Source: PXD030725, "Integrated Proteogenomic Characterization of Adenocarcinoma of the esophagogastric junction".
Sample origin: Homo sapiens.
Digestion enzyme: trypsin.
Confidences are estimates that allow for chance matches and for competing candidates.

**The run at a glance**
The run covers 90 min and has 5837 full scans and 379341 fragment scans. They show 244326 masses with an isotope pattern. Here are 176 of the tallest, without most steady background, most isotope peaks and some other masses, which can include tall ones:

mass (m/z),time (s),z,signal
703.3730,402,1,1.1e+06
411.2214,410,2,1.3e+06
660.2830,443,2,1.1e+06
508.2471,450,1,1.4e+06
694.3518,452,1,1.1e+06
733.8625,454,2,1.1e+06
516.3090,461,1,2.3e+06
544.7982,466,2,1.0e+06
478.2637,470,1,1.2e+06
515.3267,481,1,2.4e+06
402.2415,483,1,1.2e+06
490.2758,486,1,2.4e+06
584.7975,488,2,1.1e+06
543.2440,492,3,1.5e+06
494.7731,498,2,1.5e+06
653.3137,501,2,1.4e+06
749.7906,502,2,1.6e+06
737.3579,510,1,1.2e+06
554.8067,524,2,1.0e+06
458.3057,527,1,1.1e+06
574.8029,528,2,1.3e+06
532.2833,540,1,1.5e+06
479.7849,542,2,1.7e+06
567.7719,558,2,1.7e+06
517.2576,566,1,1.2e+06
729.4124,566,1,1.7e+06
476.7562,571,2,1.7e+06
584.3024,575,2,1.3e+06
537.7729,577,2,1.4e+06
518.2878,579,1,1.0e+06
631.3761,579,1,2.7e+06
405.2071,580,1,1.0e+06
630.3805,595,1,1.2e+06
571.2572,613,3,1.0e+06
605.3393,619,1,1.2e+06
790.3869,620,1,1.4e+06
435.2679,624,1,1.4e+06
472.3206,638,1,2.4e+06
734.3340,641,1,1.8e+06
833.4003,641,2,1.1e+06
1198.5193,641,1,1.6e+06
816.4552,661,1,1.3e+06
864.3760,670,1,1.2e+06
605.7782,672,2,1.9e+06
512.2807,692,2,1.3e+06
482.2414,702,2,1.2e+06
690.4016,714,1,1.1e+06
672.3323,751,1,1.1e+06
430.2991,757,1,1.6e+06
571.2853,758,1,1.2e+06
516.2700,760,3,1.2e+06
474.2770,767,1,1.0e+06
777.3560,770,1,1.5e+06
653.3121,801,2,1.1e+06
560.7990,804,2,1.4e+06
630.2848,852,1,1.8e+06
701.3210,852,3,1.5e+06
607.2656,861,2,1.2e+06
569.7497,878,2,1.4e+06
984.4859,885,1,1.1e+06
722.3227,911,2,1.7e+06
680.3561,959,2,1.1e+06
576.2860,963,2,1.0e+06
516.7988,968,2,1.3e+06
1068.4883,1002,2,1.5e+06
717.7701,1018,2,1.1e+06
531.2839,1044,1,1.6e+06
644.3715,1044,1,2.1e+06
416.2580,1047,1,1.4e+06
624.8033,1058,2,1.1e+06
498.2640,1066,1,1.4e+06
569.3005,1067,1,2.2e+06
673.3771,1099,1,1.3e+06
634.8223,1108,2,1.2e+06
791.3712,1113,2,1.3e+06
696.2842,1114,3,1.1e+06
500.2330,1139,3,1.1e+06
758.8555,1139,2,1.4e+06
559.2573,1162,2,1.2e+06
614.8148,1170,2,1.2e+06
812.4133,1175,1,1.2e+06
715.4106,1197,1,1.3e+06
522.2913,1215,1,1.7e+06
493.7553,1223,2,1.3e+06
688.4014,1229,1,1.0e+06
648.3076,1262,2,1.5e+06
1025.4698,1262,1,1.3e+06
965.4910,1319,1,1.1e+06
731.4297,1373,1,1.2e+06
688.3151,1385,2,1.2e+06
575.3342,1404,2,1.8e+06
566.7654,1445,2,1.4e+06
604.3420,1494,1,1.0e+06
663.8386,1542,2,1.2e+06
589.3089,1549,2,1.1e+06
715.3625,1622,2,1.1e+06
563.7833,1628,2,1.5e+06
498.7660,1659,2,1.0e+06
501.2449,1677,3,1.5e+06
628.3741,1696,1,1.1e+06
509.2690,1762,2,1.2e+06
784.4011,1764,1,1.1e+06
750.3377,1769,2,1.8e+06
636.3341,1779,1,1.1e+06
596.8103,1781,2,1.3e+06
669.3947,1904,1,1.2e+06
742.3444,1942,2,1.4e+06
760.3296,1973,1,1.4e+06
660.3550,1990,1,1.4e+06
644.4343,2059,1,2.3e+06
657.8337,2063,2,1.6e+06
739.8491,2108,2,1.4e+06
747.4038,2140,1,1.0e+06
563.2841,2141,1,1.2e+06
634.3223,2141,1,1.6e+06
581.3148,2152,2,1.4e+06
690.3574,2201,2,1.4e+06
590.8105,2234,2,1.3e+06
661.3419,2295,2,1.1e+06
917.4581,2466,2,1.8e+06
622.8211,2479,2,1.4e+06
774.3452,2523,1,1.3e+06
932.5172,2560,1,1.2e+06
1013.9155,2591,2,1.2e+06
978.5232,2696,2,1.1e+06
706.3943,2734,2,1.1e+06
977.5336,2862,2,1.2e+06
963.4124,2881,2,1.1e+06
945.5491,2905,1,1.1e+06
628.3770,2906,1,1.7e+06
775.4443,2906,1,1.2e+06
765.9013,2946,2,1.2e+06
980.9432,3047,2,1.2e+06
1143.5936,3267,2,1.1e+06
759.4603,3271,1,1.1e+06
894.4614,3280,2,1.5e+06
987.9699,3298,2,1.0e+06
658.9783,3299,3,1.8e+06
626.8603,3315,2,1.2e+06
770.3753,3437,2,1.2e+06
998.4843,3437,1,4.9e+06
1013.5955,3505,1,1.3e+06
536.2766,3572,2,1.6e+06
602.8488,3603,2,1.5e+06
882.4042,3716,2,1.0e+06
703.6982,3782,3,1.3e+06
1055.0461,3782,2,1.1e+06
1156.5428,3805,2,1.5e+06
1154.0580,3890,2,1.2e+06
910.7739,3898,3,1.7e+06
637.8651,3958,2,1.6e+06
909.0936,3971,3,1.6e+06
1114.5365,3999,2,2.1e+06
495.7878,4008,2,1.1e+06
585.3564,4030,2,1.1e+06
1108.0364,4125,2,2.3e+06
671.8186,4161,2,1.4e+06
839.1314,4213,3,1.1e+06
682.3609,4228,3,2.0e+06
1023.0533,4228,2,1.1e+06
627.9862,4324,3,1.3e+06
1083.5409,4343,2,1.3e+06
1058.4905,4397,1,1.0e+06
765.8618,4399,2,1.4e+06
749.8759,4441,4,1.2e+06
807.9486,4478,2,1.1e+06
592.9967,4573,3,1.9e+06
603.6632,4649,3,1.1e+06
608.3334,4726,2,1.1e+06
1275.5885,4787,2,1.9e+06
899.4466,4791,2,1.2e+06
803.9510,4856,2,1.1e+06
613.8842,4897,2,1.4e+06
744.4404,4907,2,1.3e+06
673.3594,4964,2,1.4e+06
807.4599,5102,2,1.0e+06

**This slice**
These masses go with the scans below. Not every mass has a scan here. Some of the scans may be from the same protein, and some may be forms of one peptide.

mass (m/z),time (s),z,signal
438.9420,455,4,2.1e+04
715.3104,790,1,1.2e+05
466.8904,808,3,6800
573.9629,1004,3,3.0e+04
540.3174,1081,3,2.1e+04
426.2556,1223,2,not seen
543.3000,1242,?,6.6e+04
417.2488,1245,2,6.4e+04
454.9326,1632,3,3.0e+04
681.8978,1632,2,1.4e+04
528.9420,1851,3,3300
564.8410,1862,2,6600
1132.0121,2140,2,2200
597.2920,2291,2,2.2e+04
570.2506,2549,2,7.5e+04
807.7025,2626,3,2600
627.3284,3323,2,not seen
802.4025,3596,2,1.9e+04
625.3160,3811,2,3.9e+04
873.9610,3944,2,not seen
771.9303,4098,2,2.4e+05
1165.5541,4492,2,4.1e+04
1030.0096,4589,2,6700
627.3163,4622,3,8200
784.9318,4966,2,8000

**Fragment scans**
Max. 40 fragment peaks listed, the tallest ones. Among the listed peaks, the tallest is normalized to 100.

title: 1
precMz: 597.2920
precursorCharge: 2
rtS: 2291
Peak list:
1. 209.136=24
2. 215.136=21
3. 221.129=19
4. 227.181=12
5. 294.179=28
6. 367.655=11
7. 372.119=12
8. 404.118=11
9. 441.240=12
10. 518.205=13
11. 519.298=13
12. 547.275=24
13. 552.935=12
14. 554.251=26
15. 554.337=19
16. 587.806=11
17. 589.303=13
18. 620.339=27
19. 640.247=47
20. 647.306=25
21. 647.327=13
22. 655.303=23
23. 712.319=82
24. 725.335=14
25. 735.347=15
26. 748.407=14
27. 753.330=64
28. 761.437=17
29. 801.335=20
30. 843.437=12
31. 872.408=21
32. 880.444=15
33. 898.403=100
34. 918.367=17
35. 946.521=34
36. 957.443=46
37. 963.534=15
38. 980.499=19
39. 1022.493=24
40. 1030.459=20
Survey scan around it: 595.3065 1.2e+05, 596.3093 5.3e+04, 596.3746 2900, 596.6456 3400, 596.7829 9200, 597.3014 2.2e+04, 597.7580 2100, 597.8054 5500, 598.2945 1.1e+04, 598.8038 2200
Ions assigned: {"y2 +FK": 294.179, "y8": 957.443, "b6": 640.247, "b7 +I": 753.330, "a2": 209.136, "a7": 725.335, "int(DGC[+57.0215]A)": 404.118}
Rank 1: HVDGC[+57.0215]AIFFK 90%
Protein: CCR4-NOT transcription complex subunit 6-like (CNOT6L, Q96LI5) (or a close relative)

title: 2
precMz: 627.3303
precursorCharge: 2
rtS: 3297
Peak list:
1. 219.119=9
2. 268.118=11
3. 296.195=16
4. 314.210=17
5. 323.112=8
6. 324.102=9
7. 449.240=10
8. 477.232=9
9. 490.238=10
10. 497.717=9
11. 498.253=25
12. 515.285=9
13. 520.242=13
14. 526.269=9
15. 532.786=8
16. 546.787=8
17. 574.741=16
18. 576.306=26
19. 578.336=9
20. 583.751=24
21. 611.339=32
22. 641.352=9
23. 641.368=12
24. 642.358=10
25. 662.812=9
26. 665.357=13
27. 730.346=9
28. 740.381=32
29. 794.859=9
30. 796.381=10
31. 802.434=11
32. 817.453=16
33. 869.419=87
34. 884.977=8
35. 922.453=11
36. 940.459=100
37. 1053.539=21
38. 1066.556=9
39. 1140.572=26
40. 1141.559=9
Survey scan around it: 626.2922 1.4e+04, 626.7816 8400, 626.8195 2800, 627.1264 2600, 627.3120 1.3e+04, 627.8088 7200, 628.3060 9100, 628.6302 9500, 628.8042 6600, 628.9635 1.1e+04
Ions assigned: {"y4": 498.253, "y5 +L": 611.339, "y6 +E": 740.381, "y7 +E": 869.419, "y8 +A": 940.459, "y9 +L": 1053.539, "y10 +S": 1140.572, "b3 +LSL": 314.210, "y8-H2O": 922.453, "b3-H2O": 296.195}
Rank 1: LSLAEELSTYK 99%
Protein: Syncoilin (SYNC, Q9H7C4)

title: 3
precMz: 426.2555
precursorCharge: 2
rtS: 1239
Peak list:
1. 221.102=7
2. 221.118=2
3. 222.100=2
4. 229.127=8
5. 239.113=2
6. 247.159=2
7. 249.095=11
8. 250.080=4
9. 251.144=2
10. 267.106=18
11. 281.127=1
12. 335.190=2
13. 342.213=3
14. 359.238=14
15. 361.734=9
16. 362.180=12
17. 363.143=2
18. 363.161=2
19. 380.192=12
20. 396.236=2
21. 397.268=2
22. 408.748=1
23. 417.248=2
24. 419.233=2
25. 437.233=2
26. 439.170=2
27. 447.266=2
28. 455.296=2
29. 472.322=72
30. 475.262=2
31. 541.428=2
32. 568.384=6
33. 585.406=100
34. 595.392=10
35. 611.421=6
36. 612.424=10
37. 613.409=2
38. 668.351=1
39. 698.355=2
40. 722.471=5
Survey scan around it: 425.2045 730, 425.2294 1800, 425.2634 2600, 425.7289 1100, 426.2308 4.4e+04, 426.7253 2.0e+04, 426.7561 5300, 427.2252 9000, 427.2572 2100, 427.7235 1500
Ions assigned: {"y3 +LAR": 359.238, "y4 +L": 472.322, "y5 +L": 585.406, "y6 +H": 722.471, "y6++": 361.734, "b2 +EH": 267.106, "b3 +L": 380.192, "y2-NH3": 229.127, "y3-NH3": 342.213, "y4-NH3": 455.296, "y5-NH3": 568.384, "b2-H2O": 249.095, "b3-H2O": 362.180, "b4-H2O": 475.262, "a2": 239.113, "precursor-H2O++": 417.248}
Rank 1: EHLLLAR 99%
Protein: Elongation factor Tu, mitochondrial (TUFM, P49411)

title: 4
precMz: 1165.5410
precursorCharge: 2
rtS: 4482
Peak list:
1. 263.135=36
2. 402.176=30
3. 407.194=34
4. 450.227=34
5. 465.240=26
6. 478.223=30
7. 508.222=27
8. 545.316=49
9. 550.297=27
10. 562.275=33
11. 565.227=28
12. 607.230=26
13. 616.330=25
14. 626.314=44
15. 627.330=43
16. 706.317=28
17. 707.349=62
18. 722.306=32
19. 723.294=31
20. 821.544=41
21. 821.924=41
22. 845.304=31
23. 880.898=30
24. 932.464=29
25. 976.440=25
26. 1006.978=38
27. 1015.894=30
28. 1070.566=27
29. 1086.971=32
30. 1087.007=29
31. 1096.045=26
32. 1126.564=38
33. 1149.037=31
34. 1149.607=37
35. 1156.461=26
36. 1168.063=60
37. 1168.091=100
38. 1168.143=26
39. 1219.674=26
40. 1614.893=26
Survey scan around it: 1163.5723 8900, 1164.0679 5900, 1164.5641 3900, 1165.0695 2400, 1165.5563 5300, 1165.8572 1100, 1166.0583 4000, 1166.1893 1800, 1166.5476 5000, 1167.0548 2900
Ions assigned: {"y6": 707.349, "b5": 478.223, "b7 +ED": 722.306}
Rank 1: ASYGVEDPEYAVTQLAQTTMR 60% / something else 40%
Protein: Stomatin-like protein 2, mitochondrial (STOML2, Q9UJZ1), if the peptide is right

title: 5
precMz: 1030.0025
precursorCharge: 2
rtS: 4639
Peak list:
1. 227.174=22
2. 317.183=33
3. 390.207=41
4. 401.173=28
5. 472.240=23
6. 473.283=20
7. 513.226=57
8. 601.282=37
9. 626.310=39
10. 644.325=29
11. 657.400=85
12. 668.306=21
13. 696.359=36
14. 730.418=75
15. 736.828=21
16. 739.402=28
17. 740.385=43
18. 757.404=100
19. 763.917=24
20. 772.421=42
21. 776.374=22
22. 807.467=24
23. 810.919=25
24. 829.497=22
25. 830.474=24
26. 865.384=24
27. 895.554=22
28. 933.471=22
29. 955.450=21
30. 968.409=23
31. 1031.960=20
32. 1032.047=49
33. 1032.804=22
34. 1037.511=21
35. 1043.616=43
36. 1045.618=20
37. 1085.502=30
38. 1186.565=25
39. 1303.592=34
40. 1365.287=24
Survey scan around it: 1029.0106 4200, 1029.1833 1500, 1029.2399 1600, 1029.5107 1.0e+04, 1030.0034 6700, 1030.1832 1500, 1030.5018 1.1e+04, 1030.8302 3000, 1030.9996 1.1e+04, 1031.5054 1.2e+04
Ions assigned: {"y3 +VAQ": 317.183, "b6": 644.325, "b7 +L": 757.404, "b5-H2O": 513.226, "b6-H2O": 626.310, "b7-H2O": 739.402, "b7-NH3": 740.385, "b10-H2O": 1037.511}
Rank 1: DSNTILLPSNPGDVTSMVAQ 60% / something else 40%
Protein: Stomatin-like protein 2, mitochondrial (STOML2, Q9UJZ1), if the peptide is right

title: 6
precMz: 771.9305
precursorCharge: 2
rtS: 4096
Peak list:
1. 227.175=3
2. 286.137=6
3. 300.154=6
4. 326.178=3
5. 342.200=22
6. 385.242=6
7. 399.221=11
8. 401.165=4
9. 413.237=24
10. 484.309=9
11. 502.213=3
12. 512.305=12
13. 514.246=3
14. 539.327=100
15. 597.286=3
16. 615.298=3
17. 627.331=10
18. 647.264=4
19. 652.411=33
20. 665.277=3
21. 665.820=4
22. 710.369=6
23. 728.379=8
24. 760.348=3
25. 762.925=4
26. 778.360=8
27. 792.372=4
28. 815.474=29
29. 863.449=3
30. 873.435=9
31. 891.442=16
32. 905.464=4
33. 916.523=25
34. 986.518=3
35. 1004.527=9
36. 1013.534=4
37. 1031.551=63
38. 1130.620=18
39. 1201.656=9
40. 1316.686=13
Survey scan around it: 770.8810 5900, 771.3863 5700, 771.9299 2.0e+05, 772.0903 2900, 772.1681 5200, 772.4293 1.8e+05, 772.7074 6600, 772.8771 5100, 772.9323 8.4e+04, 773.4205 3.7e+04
Ions assigned: {"y5": 539.327, "y6 +I": 652.411, "y7 +Y": 815.474, "y8 +T": 916.523, "y9 +D": 1031.551, "y10 +V": 1130.620, "y11 +A": 1201.656, "y12 +D": 1316.686, "b2 +LL": 227.175, "b3 +D": 342.200, "b4 +A": 413.237, "b5 +V": 512.305, "b6 +D": 627.331, "b7 +T": 728.379, "b8 +Y": 891.442, "b9 +I": 1004.527, "y3-NH3": 326.178, "y9-H2O": 1013.534, "b7-H2O": 710.369, "b8-H2O": 873.435, "b9-H2O": 986.518, "a4": 385.242, "a5": 484.309, "a8": 863.449, "precursor-H2O++": 762.925, "int(DAV)": 286.137, "int(LDA)": 300.154, "int(LDAV)": 399.221, "int(DAVD)": 401.165}
Rank 1: LLDAVDTYIPVPAR 99%
Protein: Elongation factor Tu, mitochondrial (TUFM, P49411)

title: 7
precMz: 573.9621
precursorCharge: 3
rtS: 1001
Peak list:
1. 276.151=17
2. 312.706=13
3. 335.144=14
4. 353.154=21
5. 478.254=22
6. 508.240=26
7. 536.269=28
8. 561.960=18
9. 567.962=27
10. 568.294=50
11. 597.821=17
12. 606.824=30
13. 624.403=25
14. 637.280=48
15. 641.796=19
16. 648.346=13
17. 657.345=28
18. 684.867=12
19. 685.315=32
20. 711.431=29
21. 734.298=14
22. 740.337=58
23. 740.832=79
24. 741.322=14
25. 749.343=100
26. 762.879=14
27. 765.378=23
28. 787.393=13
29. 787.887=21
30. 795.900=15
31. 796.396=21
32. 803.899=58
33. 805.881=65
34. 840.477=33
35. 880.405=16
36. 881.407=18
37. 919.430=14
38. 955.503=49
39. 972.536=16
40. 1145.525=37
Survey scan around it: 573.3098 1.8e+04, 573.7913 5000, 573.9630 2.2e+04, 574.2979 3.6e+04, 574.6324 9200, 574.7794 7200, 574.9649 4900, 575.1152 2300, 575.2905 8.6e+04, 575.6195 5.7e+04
Ions assigned: {"y2 +EK": 276.151, "y4 +TM": 508.240, "y10++": 568.294, "b11++": 606.824, "b12++ +T": 657.345, "b14++ +ME": 787.393, "b11-H2O++": 597.821, "b12-H2O++": 648.346, "precursor-H2O+++": 567.962}
Rank 1: SLMPRTLDGQITMEK 90%
Protein: Heparan sulfate glucosamine 3-O-sulfotransferase 6 (HS3ST6, Q96QI5)

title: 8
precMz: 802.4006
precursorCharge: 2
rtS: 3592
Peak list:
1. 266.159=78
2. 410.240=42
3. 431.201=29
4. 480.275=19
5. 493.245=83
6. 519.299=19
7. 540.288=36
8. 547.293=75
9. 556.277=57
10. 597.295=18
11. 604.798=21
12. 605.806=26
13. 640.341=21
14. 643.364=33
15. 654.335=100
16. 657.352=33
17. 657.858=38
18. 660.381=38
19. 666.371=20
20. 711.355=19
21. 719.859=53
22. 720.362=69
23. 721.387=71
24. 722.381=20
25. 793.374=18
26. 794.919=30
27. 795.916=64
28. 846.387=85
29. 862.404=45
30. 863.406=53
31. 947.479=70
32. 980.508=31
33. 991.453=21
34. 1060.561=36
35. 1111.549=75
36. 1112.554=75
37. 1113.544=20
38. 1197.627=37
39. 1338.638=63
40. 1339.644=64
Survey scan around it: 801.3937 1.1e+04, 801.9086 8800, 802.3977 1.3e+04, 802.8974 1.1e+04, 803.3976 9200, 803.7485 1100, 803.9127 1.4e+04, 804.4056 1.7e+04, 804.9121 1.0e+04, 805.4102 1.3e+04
Ions assigned: {"y4": 493.245, "y11": 1338.638, "b2 +HK": 266.159, "b8": 980.508, "b9 +M": 1111.549, "b9++": 556.277, "b10++ +P": 604.798, "b11++ +V": 654.335, "b12++ +M": 719.859, "b12-NH3++": 711.355, "b12++ M+1": 720.362, "b9 M+1": 1112.554, "y11 M+1": 1339.644}
Rank 1: HKPFVSHFMPVMF 99%
Protein: Elongation factor Tu, mitochondrial (TUFM, P49411)

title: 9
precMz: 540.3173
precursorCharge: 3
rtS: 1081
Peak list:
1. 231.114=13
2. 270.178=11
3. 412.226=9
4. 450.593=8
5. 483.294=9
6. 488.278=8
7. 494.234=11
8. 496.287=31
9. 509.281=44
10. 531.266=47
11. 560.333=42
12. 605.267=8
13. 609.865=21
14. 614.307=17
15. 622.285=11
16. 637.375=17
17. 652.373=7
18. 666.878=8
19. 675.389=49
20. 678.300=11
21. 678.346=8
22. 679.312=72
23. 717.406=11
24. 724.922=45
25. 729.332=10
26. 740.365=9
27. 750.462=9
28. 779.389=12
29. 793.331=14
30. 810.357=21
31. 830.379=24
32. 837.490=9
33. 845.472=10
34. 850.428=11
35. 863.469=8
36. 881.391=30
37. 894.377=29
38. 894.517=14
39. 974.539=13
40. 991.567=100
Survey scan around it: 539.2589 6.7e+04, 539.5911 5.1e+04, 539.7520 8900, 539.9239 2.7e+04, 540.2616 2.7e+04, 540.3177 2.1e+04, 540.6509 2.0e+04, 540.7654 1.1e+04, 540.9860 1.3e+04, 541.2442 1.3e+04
Ions assigned: {"y3 +HQK": 412.226, "y4 +P": 509.281, "y5 +K": 637.375, "y6 +I": 750.462, "y7 +S": 837.490, "y8 +G": 894.517, "y9 +P": 991.567, "y9++": 496.287, "y10++ +K": 560.333, "y11++ +V": 609.865, "y12++ +M": 675.389, "y12+++": 450.593, "y13++ +V": 724.922, "b3 +GLV": 270.178, "y9-NH3": 974.539, "y12-NH3++": 666.878, "int(VM)": 231.114, "int(PGSIK)": 483.294}
Rank 1: GLVMVKPGSIKPHQK 99%
Protein: Elongation factor Tu, mitochondrial (TUFM, P49411)
Probably co-isolated: EAAMGQGFDR (2+, m/z 541.24): y4 494.234, y6 679.312, y7 810.357, y8 881.391

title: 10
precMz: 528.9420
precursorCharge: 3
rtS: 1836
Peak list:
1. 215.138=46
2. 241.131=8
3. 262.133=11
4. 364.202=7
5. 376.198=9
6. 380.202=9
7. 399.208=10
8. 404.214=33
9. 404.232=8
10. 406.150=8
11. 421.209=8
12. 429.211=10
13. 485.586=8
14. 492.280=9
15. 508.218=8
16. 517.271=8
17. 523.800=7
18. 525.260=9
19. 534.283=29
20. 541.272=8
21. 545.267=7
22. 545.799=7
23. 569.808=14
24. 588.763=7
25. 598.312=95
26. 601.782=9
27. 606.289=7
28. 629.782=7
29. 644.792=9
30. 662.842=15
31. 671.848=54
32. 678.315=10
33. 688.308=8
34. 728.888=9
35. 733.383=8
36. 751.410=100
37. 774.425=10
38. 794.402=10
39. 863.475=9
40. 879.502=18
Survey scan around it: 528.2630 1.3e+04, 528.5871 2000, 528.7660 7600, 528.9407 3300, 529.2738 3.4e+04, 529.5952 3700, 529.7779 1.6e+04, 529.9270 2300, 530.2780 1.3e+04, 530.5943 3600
Ions assigned: {"y4": 404.214, "y5 +H": 541.272, "y7 +PI": 751.410, "y8 +K": 879.502, "y10++ +GM": 534.283, "y11++ +A": 569.808, "y12++ +G": 598.312, "y13++ +F": 671.848, "y5-H2O++": 262.133, "y13-H2O++": 662.842, "b4-H2O": 429.211, "b7-H2O": 688.308, "a2": 215.138}
Rank 1: ELFGAGMKPIHAADK 99%
Protein: CCR4-NOT transcription complex subunit 6-like (CNOT6L, Q96LI5)

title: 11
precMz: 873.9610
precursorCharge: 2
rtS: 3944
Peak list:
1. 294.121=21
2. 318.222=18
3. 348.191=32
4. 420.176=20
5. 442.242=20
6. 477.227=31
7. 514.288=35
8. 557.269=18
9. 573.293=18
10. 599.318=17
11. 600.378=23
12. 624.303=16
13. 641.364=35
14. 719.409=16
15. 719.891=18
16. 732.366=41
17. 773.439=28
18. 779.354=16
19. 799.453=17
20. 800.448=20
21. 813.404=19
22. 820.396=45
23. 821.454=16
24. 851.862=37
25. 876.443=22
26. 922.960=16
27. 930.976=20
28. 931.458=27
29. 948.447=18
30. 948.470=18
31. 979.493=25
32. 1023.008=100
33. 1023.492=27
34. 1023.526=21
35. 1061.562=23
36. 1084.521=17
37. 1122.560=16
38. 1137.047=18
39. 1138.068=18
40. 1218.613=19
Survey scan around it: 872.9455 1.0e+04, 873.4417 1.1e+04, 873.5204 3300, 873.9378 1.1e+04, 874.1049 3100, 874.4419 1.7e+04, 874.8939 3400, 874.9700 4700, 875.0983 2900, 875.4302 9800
Ions assigned: {"y8": 820.396, "y9 +Q": 948.470, "y10 +L": 1061.562, "b6": 573.293, "b8 +IL": 799.453, "y9-NH3": 931.458}
Rank 1: GLTVDSILQTDDATLGK 90%
Protein: Endonuclease III-like protein 1 (NTHL1, P78549)

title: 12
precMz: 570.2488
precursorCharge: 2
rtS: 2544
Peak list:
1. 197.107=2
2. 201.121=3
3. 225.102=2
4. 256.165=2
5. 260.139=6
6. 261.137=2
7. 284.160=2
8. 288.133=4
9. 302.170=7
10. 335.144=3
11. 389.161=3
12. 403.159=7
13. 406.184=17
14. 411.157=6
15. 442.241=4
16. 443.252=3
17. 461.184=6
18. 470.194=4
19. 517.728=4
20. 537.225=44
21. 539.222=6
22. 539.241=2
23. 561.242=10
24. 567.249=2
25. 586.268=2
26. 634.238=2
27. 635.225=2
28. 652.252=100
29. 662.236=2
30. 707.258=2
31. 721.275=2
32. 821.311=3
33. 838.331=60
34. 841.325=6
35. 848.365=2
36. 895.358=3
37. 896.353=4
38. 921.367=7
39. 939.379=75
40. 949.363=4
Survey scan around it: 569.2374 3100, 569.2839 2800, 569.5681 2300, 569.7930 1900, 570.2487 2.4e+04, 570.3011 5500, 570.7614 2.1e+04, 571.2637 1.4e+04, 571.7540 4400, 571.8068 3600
Ions assigned: {"y2 +C[+57.0215]R": 335.144, "y3 +A": 406.184, "y4 +M": 537.225, "y5 +D": 652.252, "y6 +W": 838.331, "y7 +T": 939.379, "y7++": 470.194, "b2 +SL": 201.121, "b3 +T": 302.170, "y3-NH3": 389.161, "y5-H2O": 634.238, "y5-NH3": 635.225, "y6-NH3": 821.311, "y6-NH3++": 411.157, "y7-H2O": 921.367, "y7-H2O++": 461.184, "y8-H2O++": 517.728, "b3-H2O": 284.160, "precursor-H2O++": 561.242, "int(TW-CO)": 260.139, "int(TW)": 288.133, "int(TWD)": 403.159}
Rank 1: SLTWDMAC[+57.0215]R 99%
Protein: Elongation factor Tu, mitochondrial (TUFM, P49411)

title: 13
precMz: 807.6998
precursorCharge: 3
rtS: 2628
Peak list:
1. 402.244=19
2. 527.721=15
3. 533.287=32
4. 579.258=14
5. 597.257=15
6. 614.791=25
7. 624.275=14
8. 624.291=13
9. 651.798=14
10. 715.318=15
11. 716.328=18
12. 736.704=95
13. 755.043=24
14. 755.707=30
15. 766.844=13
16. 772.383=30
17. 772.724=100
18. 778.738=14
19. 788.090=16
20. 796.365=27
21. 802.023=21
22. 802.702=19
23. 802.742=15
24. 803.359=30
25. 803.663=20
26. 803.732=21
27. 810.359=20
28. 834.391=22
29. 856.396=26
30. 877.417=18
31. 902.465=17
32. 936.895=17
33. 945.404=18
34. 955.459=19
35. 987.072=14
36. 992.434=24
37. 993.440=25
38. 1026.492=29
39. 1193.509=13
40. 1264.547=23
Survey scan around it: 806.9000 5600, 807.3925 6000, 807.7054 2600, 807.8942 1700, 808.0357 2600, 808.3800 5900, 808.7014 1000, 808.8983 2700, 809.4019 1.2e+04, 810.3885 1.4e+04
Ions assigned: {"y3 +LNR": 402.244, "y4 +M": 533.287, "y8": 877.417, "y9 +D": 992.434, "y11 +NS": 1193.509, "y11++": 597.257, "y12 +A": 1264.547, "b7": 856.396, "b8 +V": 955.459, "b9 +A": 1026.492, "b11++ +MA": 614.791, "b13++ +NS": 715.318, "y6-NH3": 716.328, "y7-NH3": 803.359, "y12-NH3++": 624.275, "precursor-NH3+++": 802.023, "y9 M+1": 993.440}
Rank 1: HTVEFNQVAMANSDGSEAMLNR 90%
Protein: CCR4-NOT transcription complex subunit 6-like (CNOT6L, Q96LI5)

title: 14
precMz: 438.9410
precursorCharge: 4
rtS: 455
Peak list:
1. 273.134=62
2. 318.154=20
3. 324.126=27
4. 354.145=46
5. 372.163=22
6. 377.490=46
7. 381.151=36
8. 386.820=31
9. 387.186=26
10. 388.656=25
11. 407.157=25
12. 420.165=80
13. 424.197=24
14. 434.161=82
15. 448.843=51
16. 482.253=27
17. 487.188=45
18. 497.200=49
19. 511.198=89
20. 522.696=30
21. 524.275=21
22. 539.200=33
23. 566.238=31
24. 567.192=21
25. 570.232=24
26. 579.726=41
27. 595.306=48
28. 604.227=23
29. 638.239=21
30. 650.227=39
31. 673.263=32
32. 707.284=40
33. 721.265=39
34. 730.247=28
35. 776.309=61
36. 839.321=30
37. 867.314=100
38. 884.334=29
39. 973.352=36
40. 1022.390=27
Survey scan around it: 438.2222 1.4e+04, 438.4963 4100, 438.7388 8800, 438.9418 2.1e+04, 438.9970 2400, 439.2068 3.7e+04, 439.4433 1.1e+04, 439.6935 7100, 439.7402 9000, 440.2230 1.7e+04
Ions assigned: {"y5": 595.306, "b3 +HYA": 372.163, "b6 +HT[-18.0106]D": 707.284, "b6++": 354.145, "b7 +C[+57.0215]": 867.314, "b7++": 434.161, "b9++ +PG": 511.198, "b10++ +H": 579.726, "b10+++": 386.820, "b12+++ +AD": 448.843, "a2": 273.134, "a7": 839.321, "int(HAD)": 324.126, "int(GHAD)": 381.151, "int(HADY)": 487.188}
Rank 1: HYAHT[-18.0106]DC[+57.0215]PGHADYVK 50% / HYAHTD[-18.0106]C[+57.0215]PGHADYVK 35%
Protein: Elongation factor Tu, mitochondrial (TUFM, P49411)

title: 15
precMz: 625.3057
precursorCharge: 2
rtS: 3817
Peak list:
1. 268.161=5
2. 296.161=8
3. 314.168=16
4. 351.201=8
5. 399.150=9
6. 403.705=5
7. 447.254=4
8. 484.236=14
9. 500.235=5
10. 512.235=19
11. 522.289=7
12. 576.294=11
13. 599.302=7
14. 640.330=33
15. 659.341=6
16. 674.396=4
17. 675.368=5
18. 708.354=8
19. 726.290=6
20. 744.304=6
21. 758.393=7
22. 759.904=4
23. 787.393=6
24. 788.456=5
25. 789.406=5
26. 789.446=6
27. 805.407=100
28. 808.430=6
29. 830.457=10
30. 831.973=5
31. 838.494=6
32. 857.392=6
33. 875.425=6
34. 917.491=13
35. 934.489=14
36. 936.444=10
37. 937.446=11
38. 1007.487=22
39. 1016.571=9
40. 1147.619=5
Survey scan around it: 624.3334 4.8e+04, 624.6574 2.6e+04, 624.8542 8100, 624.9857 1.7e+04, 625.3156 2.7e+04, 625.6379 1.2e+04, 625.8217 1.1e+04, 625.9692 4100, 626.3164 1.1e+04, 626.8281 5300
Ions assigned: {"y4": 522.289, "y6 +GE": 708.354, "y7 +P": 805.407, "y8 +M": 936.444, "y9 +A": 1007.487, "b3 +ELA": 314.168, "y7-H2O": 787.393, "b3-H2O": 296.161, "int(PGED)": 399.150, "int(PGEDL)": 512.235, "int(PGEDLK)": 640.330, "y8 M+1": 937.446}
Rank 1: ELAMPGEDLKF 99%
Protein: Elongation factor Tu, mitochondrial (TUFM, P49411)

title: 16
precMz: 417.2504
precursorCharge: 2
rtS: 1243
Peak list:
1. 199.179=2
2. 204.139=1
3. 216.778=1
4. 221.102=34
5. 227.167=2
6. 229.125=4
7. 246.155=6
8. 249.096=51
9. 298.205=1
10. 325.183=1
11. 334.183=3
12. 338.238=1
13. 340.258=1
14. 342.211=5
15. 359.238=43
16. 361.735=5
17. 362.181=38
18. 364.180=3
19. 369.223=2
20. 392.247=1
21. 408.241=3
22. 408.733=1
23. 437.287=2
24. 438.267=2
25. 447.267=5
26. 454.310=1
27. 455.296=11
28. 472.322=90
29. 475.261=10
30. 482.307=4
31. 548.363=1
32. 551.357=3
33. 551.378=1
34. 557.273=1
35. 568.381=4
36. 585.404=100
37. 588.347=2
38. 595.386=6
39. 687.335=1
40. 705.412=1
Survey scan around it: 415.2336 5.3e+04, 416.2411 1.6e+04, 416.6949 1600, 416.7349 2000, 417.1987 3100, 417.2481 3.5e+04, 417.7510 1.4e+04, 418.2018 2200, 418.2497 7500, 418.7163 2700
Relative to scan 3, this peptide measures about 18.01 Da lighter. Recurring here: that scan's y3, y4, y5 and y6++. Moved by the same mass: scan 3's b2 to 249.096, b3 to 362.181.
Ions assigned: {"y2 +AR": 246.155, "y3 +L": 359.238, "y4 +L": 472.322, "y5 +L": 585.404, "y6++ +H": 361.735, "b2 +[-18.0106]-EH": 249.096, "b3 +L": 362.181, "b4 +L": 475.261, "b5 +L": 588.347, "y2-NH3": 229.125, "y3-NH3": 342.211, "y4-H2O": 454.310, "y4-NH3": 455.296, "y5-NH3": 568.381, "a2": 221.102, "a3": 334.183, "a4": 447.267, "precursor-NH3++": 408.733, "int(LLL)": 340.258}
Rank 1: [-18.0106]-EHLLLAR 90%
Protein: Elongation factor Tu, mitochondrial (TUFM, P49411)

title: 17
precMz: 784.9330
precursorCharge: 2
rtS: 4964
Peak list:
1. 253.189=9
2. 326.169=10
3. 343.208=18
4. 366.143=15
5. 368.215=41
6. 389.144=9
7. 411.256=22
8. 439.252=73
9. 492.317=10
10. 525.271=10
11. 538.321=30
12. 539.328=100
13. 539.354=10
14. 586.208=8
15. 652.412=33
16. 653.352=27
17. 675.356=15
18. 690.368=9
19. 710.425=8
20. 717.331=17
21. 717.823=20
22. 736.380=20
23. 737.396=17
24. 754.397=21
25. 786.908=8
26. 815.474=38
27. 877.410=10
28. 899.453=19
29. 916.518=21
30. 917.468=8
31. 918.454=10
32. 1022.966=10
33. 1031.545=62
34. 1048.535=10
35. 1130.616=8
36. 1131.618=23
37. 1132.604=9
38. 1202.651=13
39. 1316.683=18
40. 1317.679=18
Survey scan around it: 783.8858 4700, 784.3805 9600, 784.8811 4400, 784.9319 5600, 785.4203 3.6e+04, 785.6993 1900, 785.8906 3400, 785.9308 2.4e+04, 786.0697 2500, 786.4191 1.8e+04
Against scan 6, the neutral mass is about 26.00 Da heavier. Recurring here: that scan's y5, y6, y7, y8, y9, y10 and y12. Moved by the same mass: scan 6's b3 to 368.215, b4 to 439.252, b5 to 538.321, b6 to 653.352, b7 to 754.397.
Ions assigned: {"y3 +PAR": 343.208, "y5 +PV": 539.328, "y6 +I": 652.412, "y7 +Y": 815.474, "y8 +T": 916.518, "y9 +D": 1031.545, "y10 +V": 1130.616, "y12 +DA": 1316.683, "b2 +[+26.0157]-LL": 253.189, "b3 +D": 368.215, "b4 +A": 439.252, "b5 +V": 538.321, "b6 +D": 653.352, "b7 +T": 754.397, "b8 +Y": 917.468, "b7-H2O": 736.380, "b8-H2O": 899.453, "a4": 411.256, "y12 M+1": 1317.679}
Rank 1: [+26.0157]-LLDAVDTYIPVPAR 90%
Protein: Elongation factor Tu, mitochondrial (TUFM, P49411)

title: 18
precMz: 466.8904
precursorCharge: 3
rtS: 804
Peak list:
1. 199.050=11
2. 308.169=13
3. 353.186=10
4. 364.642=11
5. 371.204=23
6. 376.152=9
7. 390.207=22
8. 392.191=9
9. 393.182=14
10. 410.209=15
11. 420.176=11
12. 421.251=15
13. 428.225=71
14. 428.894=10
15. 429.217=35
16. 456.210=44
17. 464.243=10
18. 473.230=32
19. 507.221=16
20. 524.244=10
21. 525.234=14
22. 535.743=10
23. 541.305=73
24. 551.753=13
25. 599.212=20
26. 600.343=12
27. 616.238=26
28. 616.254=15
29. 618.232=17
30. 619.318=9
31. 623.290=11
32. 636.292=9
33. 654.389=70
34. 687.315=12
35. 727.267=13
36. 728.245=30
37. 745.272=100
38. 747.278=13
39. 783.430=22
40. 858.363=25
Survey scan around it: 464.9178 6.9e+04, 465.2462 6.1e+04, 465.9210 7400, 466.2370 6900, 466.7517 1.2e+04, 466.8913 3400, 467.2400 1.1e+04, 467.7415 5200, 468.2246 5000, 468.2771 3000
Ions assigned: {"y3 +HSK": 371.204, "y4 +G": 428.225, "y5 +L": 541.305, "y6 +L": 654.389, "y7 +E": 783.430, "b4": 456.210, "b5 +C[+57.0215]": 616.238, "b6 +E": 745.272, "b7 +L": 858.363, "y4-H2O": 410.209, "b5-NH3": 599.212, "b6-H2O": 727.267, "b6-NH3": 728.245, "int(LGH)": 308.169, "int(LLGH)": 421.251}
Rank 1: [+26.0157]-KGDEC[+57.0215]ELLGHSK 85% / something else 15%
Protein: Elongation factor Tu, mitochondrial (TUFM, P49411)

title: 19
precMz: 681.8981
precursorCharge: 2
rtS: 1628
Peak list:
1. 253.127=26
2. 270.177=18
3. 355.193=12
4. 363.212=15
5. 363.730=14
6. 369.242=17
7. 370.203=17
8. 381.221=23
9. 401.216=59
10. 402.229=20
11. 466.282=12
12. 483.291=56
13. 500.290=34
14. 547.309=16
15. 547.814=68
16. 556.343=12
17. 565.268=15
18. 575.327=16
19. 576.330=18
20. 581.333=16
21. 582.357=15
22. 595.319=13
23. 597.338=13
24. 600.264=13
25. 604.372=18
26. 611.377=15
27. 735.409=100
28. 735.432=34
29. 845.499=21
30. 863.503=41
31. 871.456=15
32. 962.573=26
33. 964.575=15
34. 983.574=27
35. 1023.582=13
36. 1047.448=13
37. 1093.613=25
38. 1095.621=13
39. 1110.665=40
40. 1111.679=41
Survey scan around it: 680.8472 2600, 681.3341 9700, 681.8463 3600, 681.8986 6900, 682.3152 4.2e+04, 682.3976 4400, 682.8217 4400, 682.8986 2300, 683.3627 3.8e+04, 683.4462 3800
Relative to scan 9, the neutral mass is about 256.15 Da lighter. Recurring here: that scan's b3. Shifted by that mass, divided by the ion's charge: scan 9's y4 to 253.127 (y2 here), y5 to 381.221 (y3 here), y7 to 581.333 (y5 here), y9 to 735.409 (y7 here), y12++ to 547.309 (y10++ here).
Ions assigned: {"y2 +PH": 253.127, "y3 +K": 381.221, "y5 +SI": 581.333, "y7 +PG": 735.409, "y8 +K": 863.503, "y9 +V": 962.573, "y10 +M": 1093.613, "y10++": 547.309, "b3 +GLV": 270.177, "b4 +M": 401.216, "b5 +V": 500.290, "b11": 1110.665, "y3-H2O": 363.212, "y8-H2O": 845.499, "int(PGSI)": 355.193, "int(KPGS)": 370.203, "int(PGSIK)": 483.291}
Rank 1: GLVMVKPGSIKPH 99%
Protein: Elongation factor Tu, mitochondrial (TUFM, P49411)

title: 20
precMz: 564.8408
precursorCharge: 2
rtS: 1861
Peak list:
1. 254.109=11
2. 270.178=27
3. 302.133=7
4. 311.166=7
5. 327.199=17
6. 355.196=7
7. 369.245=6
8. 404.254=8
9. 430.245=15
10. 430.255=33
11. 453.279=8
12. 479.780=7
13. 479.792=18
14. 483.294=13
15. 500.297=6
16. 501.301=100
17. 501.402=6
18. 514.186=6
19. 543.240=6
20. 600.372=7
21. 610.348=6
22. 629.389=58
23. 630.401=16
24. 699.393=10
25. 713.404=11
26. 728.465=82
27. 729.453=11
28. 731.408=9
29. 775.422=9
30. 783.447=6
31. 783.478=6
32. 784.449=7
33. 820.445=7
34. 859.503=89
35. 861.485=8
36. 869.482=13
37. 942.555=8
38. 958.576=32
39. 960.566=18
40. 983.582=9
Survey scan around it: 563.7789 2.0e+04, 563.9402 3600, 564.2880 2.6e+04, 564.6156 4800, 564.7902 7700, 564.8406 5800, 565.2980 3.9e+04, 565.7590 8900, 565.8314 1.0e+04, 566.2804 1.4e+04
Compared with scan 19, this peptide measures about 234.11 Da lighter. Shared peaks include that scan's b3 and b5. Moved by the same mass, divided by the ion's charge: scan 19's y7 to 501.301 (y5 here), y8 to 629.389 (y6 here), y9 to 728.465 (y7 here), y10 to 859.503 (y8 here), y10++ to 430.255 (y8++ here).
Ions assigned: {"y4": 404.254, "y5 +P": 501.301, "y6 +K": 629.389, "y7 +V": 728.465, "y8 +M": 859.503, "y8++": 430.255, "y9 +V": 958.576, "y9++": 479.792, "b3 +GLV": 270.178, "b5 +MV": 500.297, "b9": 869.482, "y5-H2O": 483.294, "int(PGSI)": 355.196}
Rank 1: GLVMVKPGSIK 99%
Protein: Elongation factor Tu, mitochondrial (TUFM, P49411)

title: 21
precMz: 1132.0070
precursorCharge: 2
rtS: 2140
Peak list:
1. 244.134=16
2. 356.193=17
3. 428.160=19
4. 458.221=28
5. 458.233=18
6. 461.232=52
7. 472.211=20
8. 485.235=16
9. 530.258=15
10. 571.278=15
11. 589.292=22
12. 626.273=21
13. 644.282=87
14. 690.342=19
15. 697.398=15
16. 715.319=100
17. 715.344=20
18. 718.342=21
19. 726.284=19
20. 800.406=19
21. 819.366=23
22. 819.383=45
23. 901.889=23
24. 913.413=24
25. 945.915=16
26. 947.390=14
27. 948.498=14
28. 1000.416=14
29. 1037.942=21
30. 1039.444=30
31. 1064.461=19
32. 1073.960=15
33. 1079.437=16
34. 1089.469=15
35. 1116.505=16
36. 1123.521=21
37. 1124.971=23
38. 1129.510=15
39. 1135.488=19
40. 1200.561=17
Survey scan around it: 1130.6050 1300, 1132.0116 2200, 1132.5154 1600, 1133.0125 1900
Ions assigned: {"y5": 461.232, "y6 +Q": 589.292, "y7 +T": 690.342, "y8 +E": 819.383, "y11 +GGM": 1064.461, "y12 +A": 1135.488, "b4": 458.221, "b6 +AD": 644.282, "b7 +A": 715.319, "b9 +PT": 913.413, "y4-H2O": 356.193, "y6-H2O": 571.278, "b6-H2O": 626.273, "int(PTSQA)": 485.235}
Rank 1: SLEQADAPTSQAGGMETQSQGAV 90%
Protein: Syncoilin (SYNC, Q9H7C4)

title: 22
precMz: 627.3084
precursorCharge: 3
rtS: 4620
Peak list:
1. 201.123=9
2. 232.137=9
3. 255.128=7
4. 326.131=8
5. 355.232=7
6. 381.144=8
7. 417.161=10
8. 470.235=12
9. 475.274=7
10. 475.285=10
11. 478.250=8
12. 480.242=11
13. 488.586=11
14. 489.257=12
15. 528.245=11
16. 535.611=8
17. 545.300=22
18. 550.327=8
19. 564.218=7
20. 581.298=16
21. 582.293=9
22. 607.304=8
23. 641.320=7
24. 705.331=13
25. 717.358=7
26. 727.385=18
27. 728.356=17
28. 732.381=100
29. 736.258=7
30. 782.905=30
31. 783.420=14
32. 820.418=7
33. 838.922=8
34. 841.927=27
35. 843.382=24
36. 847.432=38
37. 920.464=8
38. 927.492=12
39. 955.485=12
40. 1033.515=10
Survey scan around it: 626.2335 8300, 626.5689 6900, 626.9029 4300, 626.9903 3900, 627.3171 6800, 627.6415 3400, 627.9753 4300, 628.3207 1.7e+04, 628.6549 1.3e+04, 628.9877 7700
Ions assigned: no assignments
Rank 1: not identified

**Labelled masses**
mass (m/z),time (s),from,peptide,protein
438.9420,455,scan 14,HYAHT[-18.0106]DC[+57.0215]PGHADYVK (site uncertain),TUFM
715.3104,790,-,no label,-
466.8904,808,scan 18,[+26.0157]-KGDEC[+57.0215]ELLGHSK,TUFM
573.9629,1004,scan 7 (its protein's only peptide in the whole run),SLMPRTLDGQITMEK,HS3ST6 (rests on one peptide)
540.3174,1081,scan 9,GLVMVKPGSIKPHQK,TUFM
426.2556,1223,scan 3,EHLLLAR,TUFM
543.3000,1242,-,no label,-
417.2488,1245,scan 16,[-18.0106]-EHLLLAR,TUFM
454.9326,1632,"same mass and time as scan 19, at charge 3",GLVMVKPGSIKPH,TUFM
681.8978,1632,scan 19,GLVMVKPGSIKPH,TUFM
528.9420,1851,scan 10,ELFGAGMKPIHAADK,CNOT6L
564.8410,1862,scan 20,GLVMVKPGSIK,TUFM
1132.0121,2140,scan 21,SLEQADAPTSQAGGMETQSQGAV,SYNC
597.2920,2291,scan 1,HVDGC[+57.0215]AIFFK,CNOT6L (or a close relative)
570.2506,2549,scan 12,SLTWDMAC[+57.0215]R,TUFM
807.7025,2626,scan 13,HTVEFNQVAMANSDGSEAMLNR,CNOT6L
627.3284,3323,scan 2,LSLAEELSTYK,SYNC
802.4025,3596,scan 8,HKPFVSHFMPVMF,TUFM
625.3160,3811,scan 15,ELAMPGEDLKF,TUFM
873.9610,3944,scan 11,GLTVDSILQTDDATLGK,NTHL1
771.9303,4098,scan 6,LLDAVDTYIPVPAR,TUFM
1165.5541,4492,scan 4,ASYGVEDPEYAVTQLAQTTMR (uncertain),"STOML2, if the peptide is right"
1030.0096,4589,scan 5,DSNTILLPSNPGDVTSMVAQ (uncertain),"STOML2, if the peptide is right"
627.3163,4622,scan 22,no label,-
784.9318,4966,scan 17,[+26.0157]-LLDAVDTYIPVPAR,TUFM

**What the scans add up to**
- Scans 1, 10 and 13: 3 peptides of CCR4-NOT transcription complex subunit 6-like (CNOT6L, Q96LI5). These scans cover residues 279-288, 298-319 and 337-351 of its 555 residues. 1 of the peptides could also come from a close relative.
- Scans 2 and 21: 2 peptides of Syncoilin (SYNC, Q9H7C4). These scans cover residues 443-453 and 460-482 of its 482 residues.
- Scans 3, 6, 8, 9, 12, 14, 15, 16, 17, 18, 19 and 20: 10 peptides of Elongation factor Tu, mitochondrial (TUFM, P49411). These scans cover residues 124-138, 166-172, 242-255, 289-300, 340-354, 370-391 and 399-409 of its 455 residues.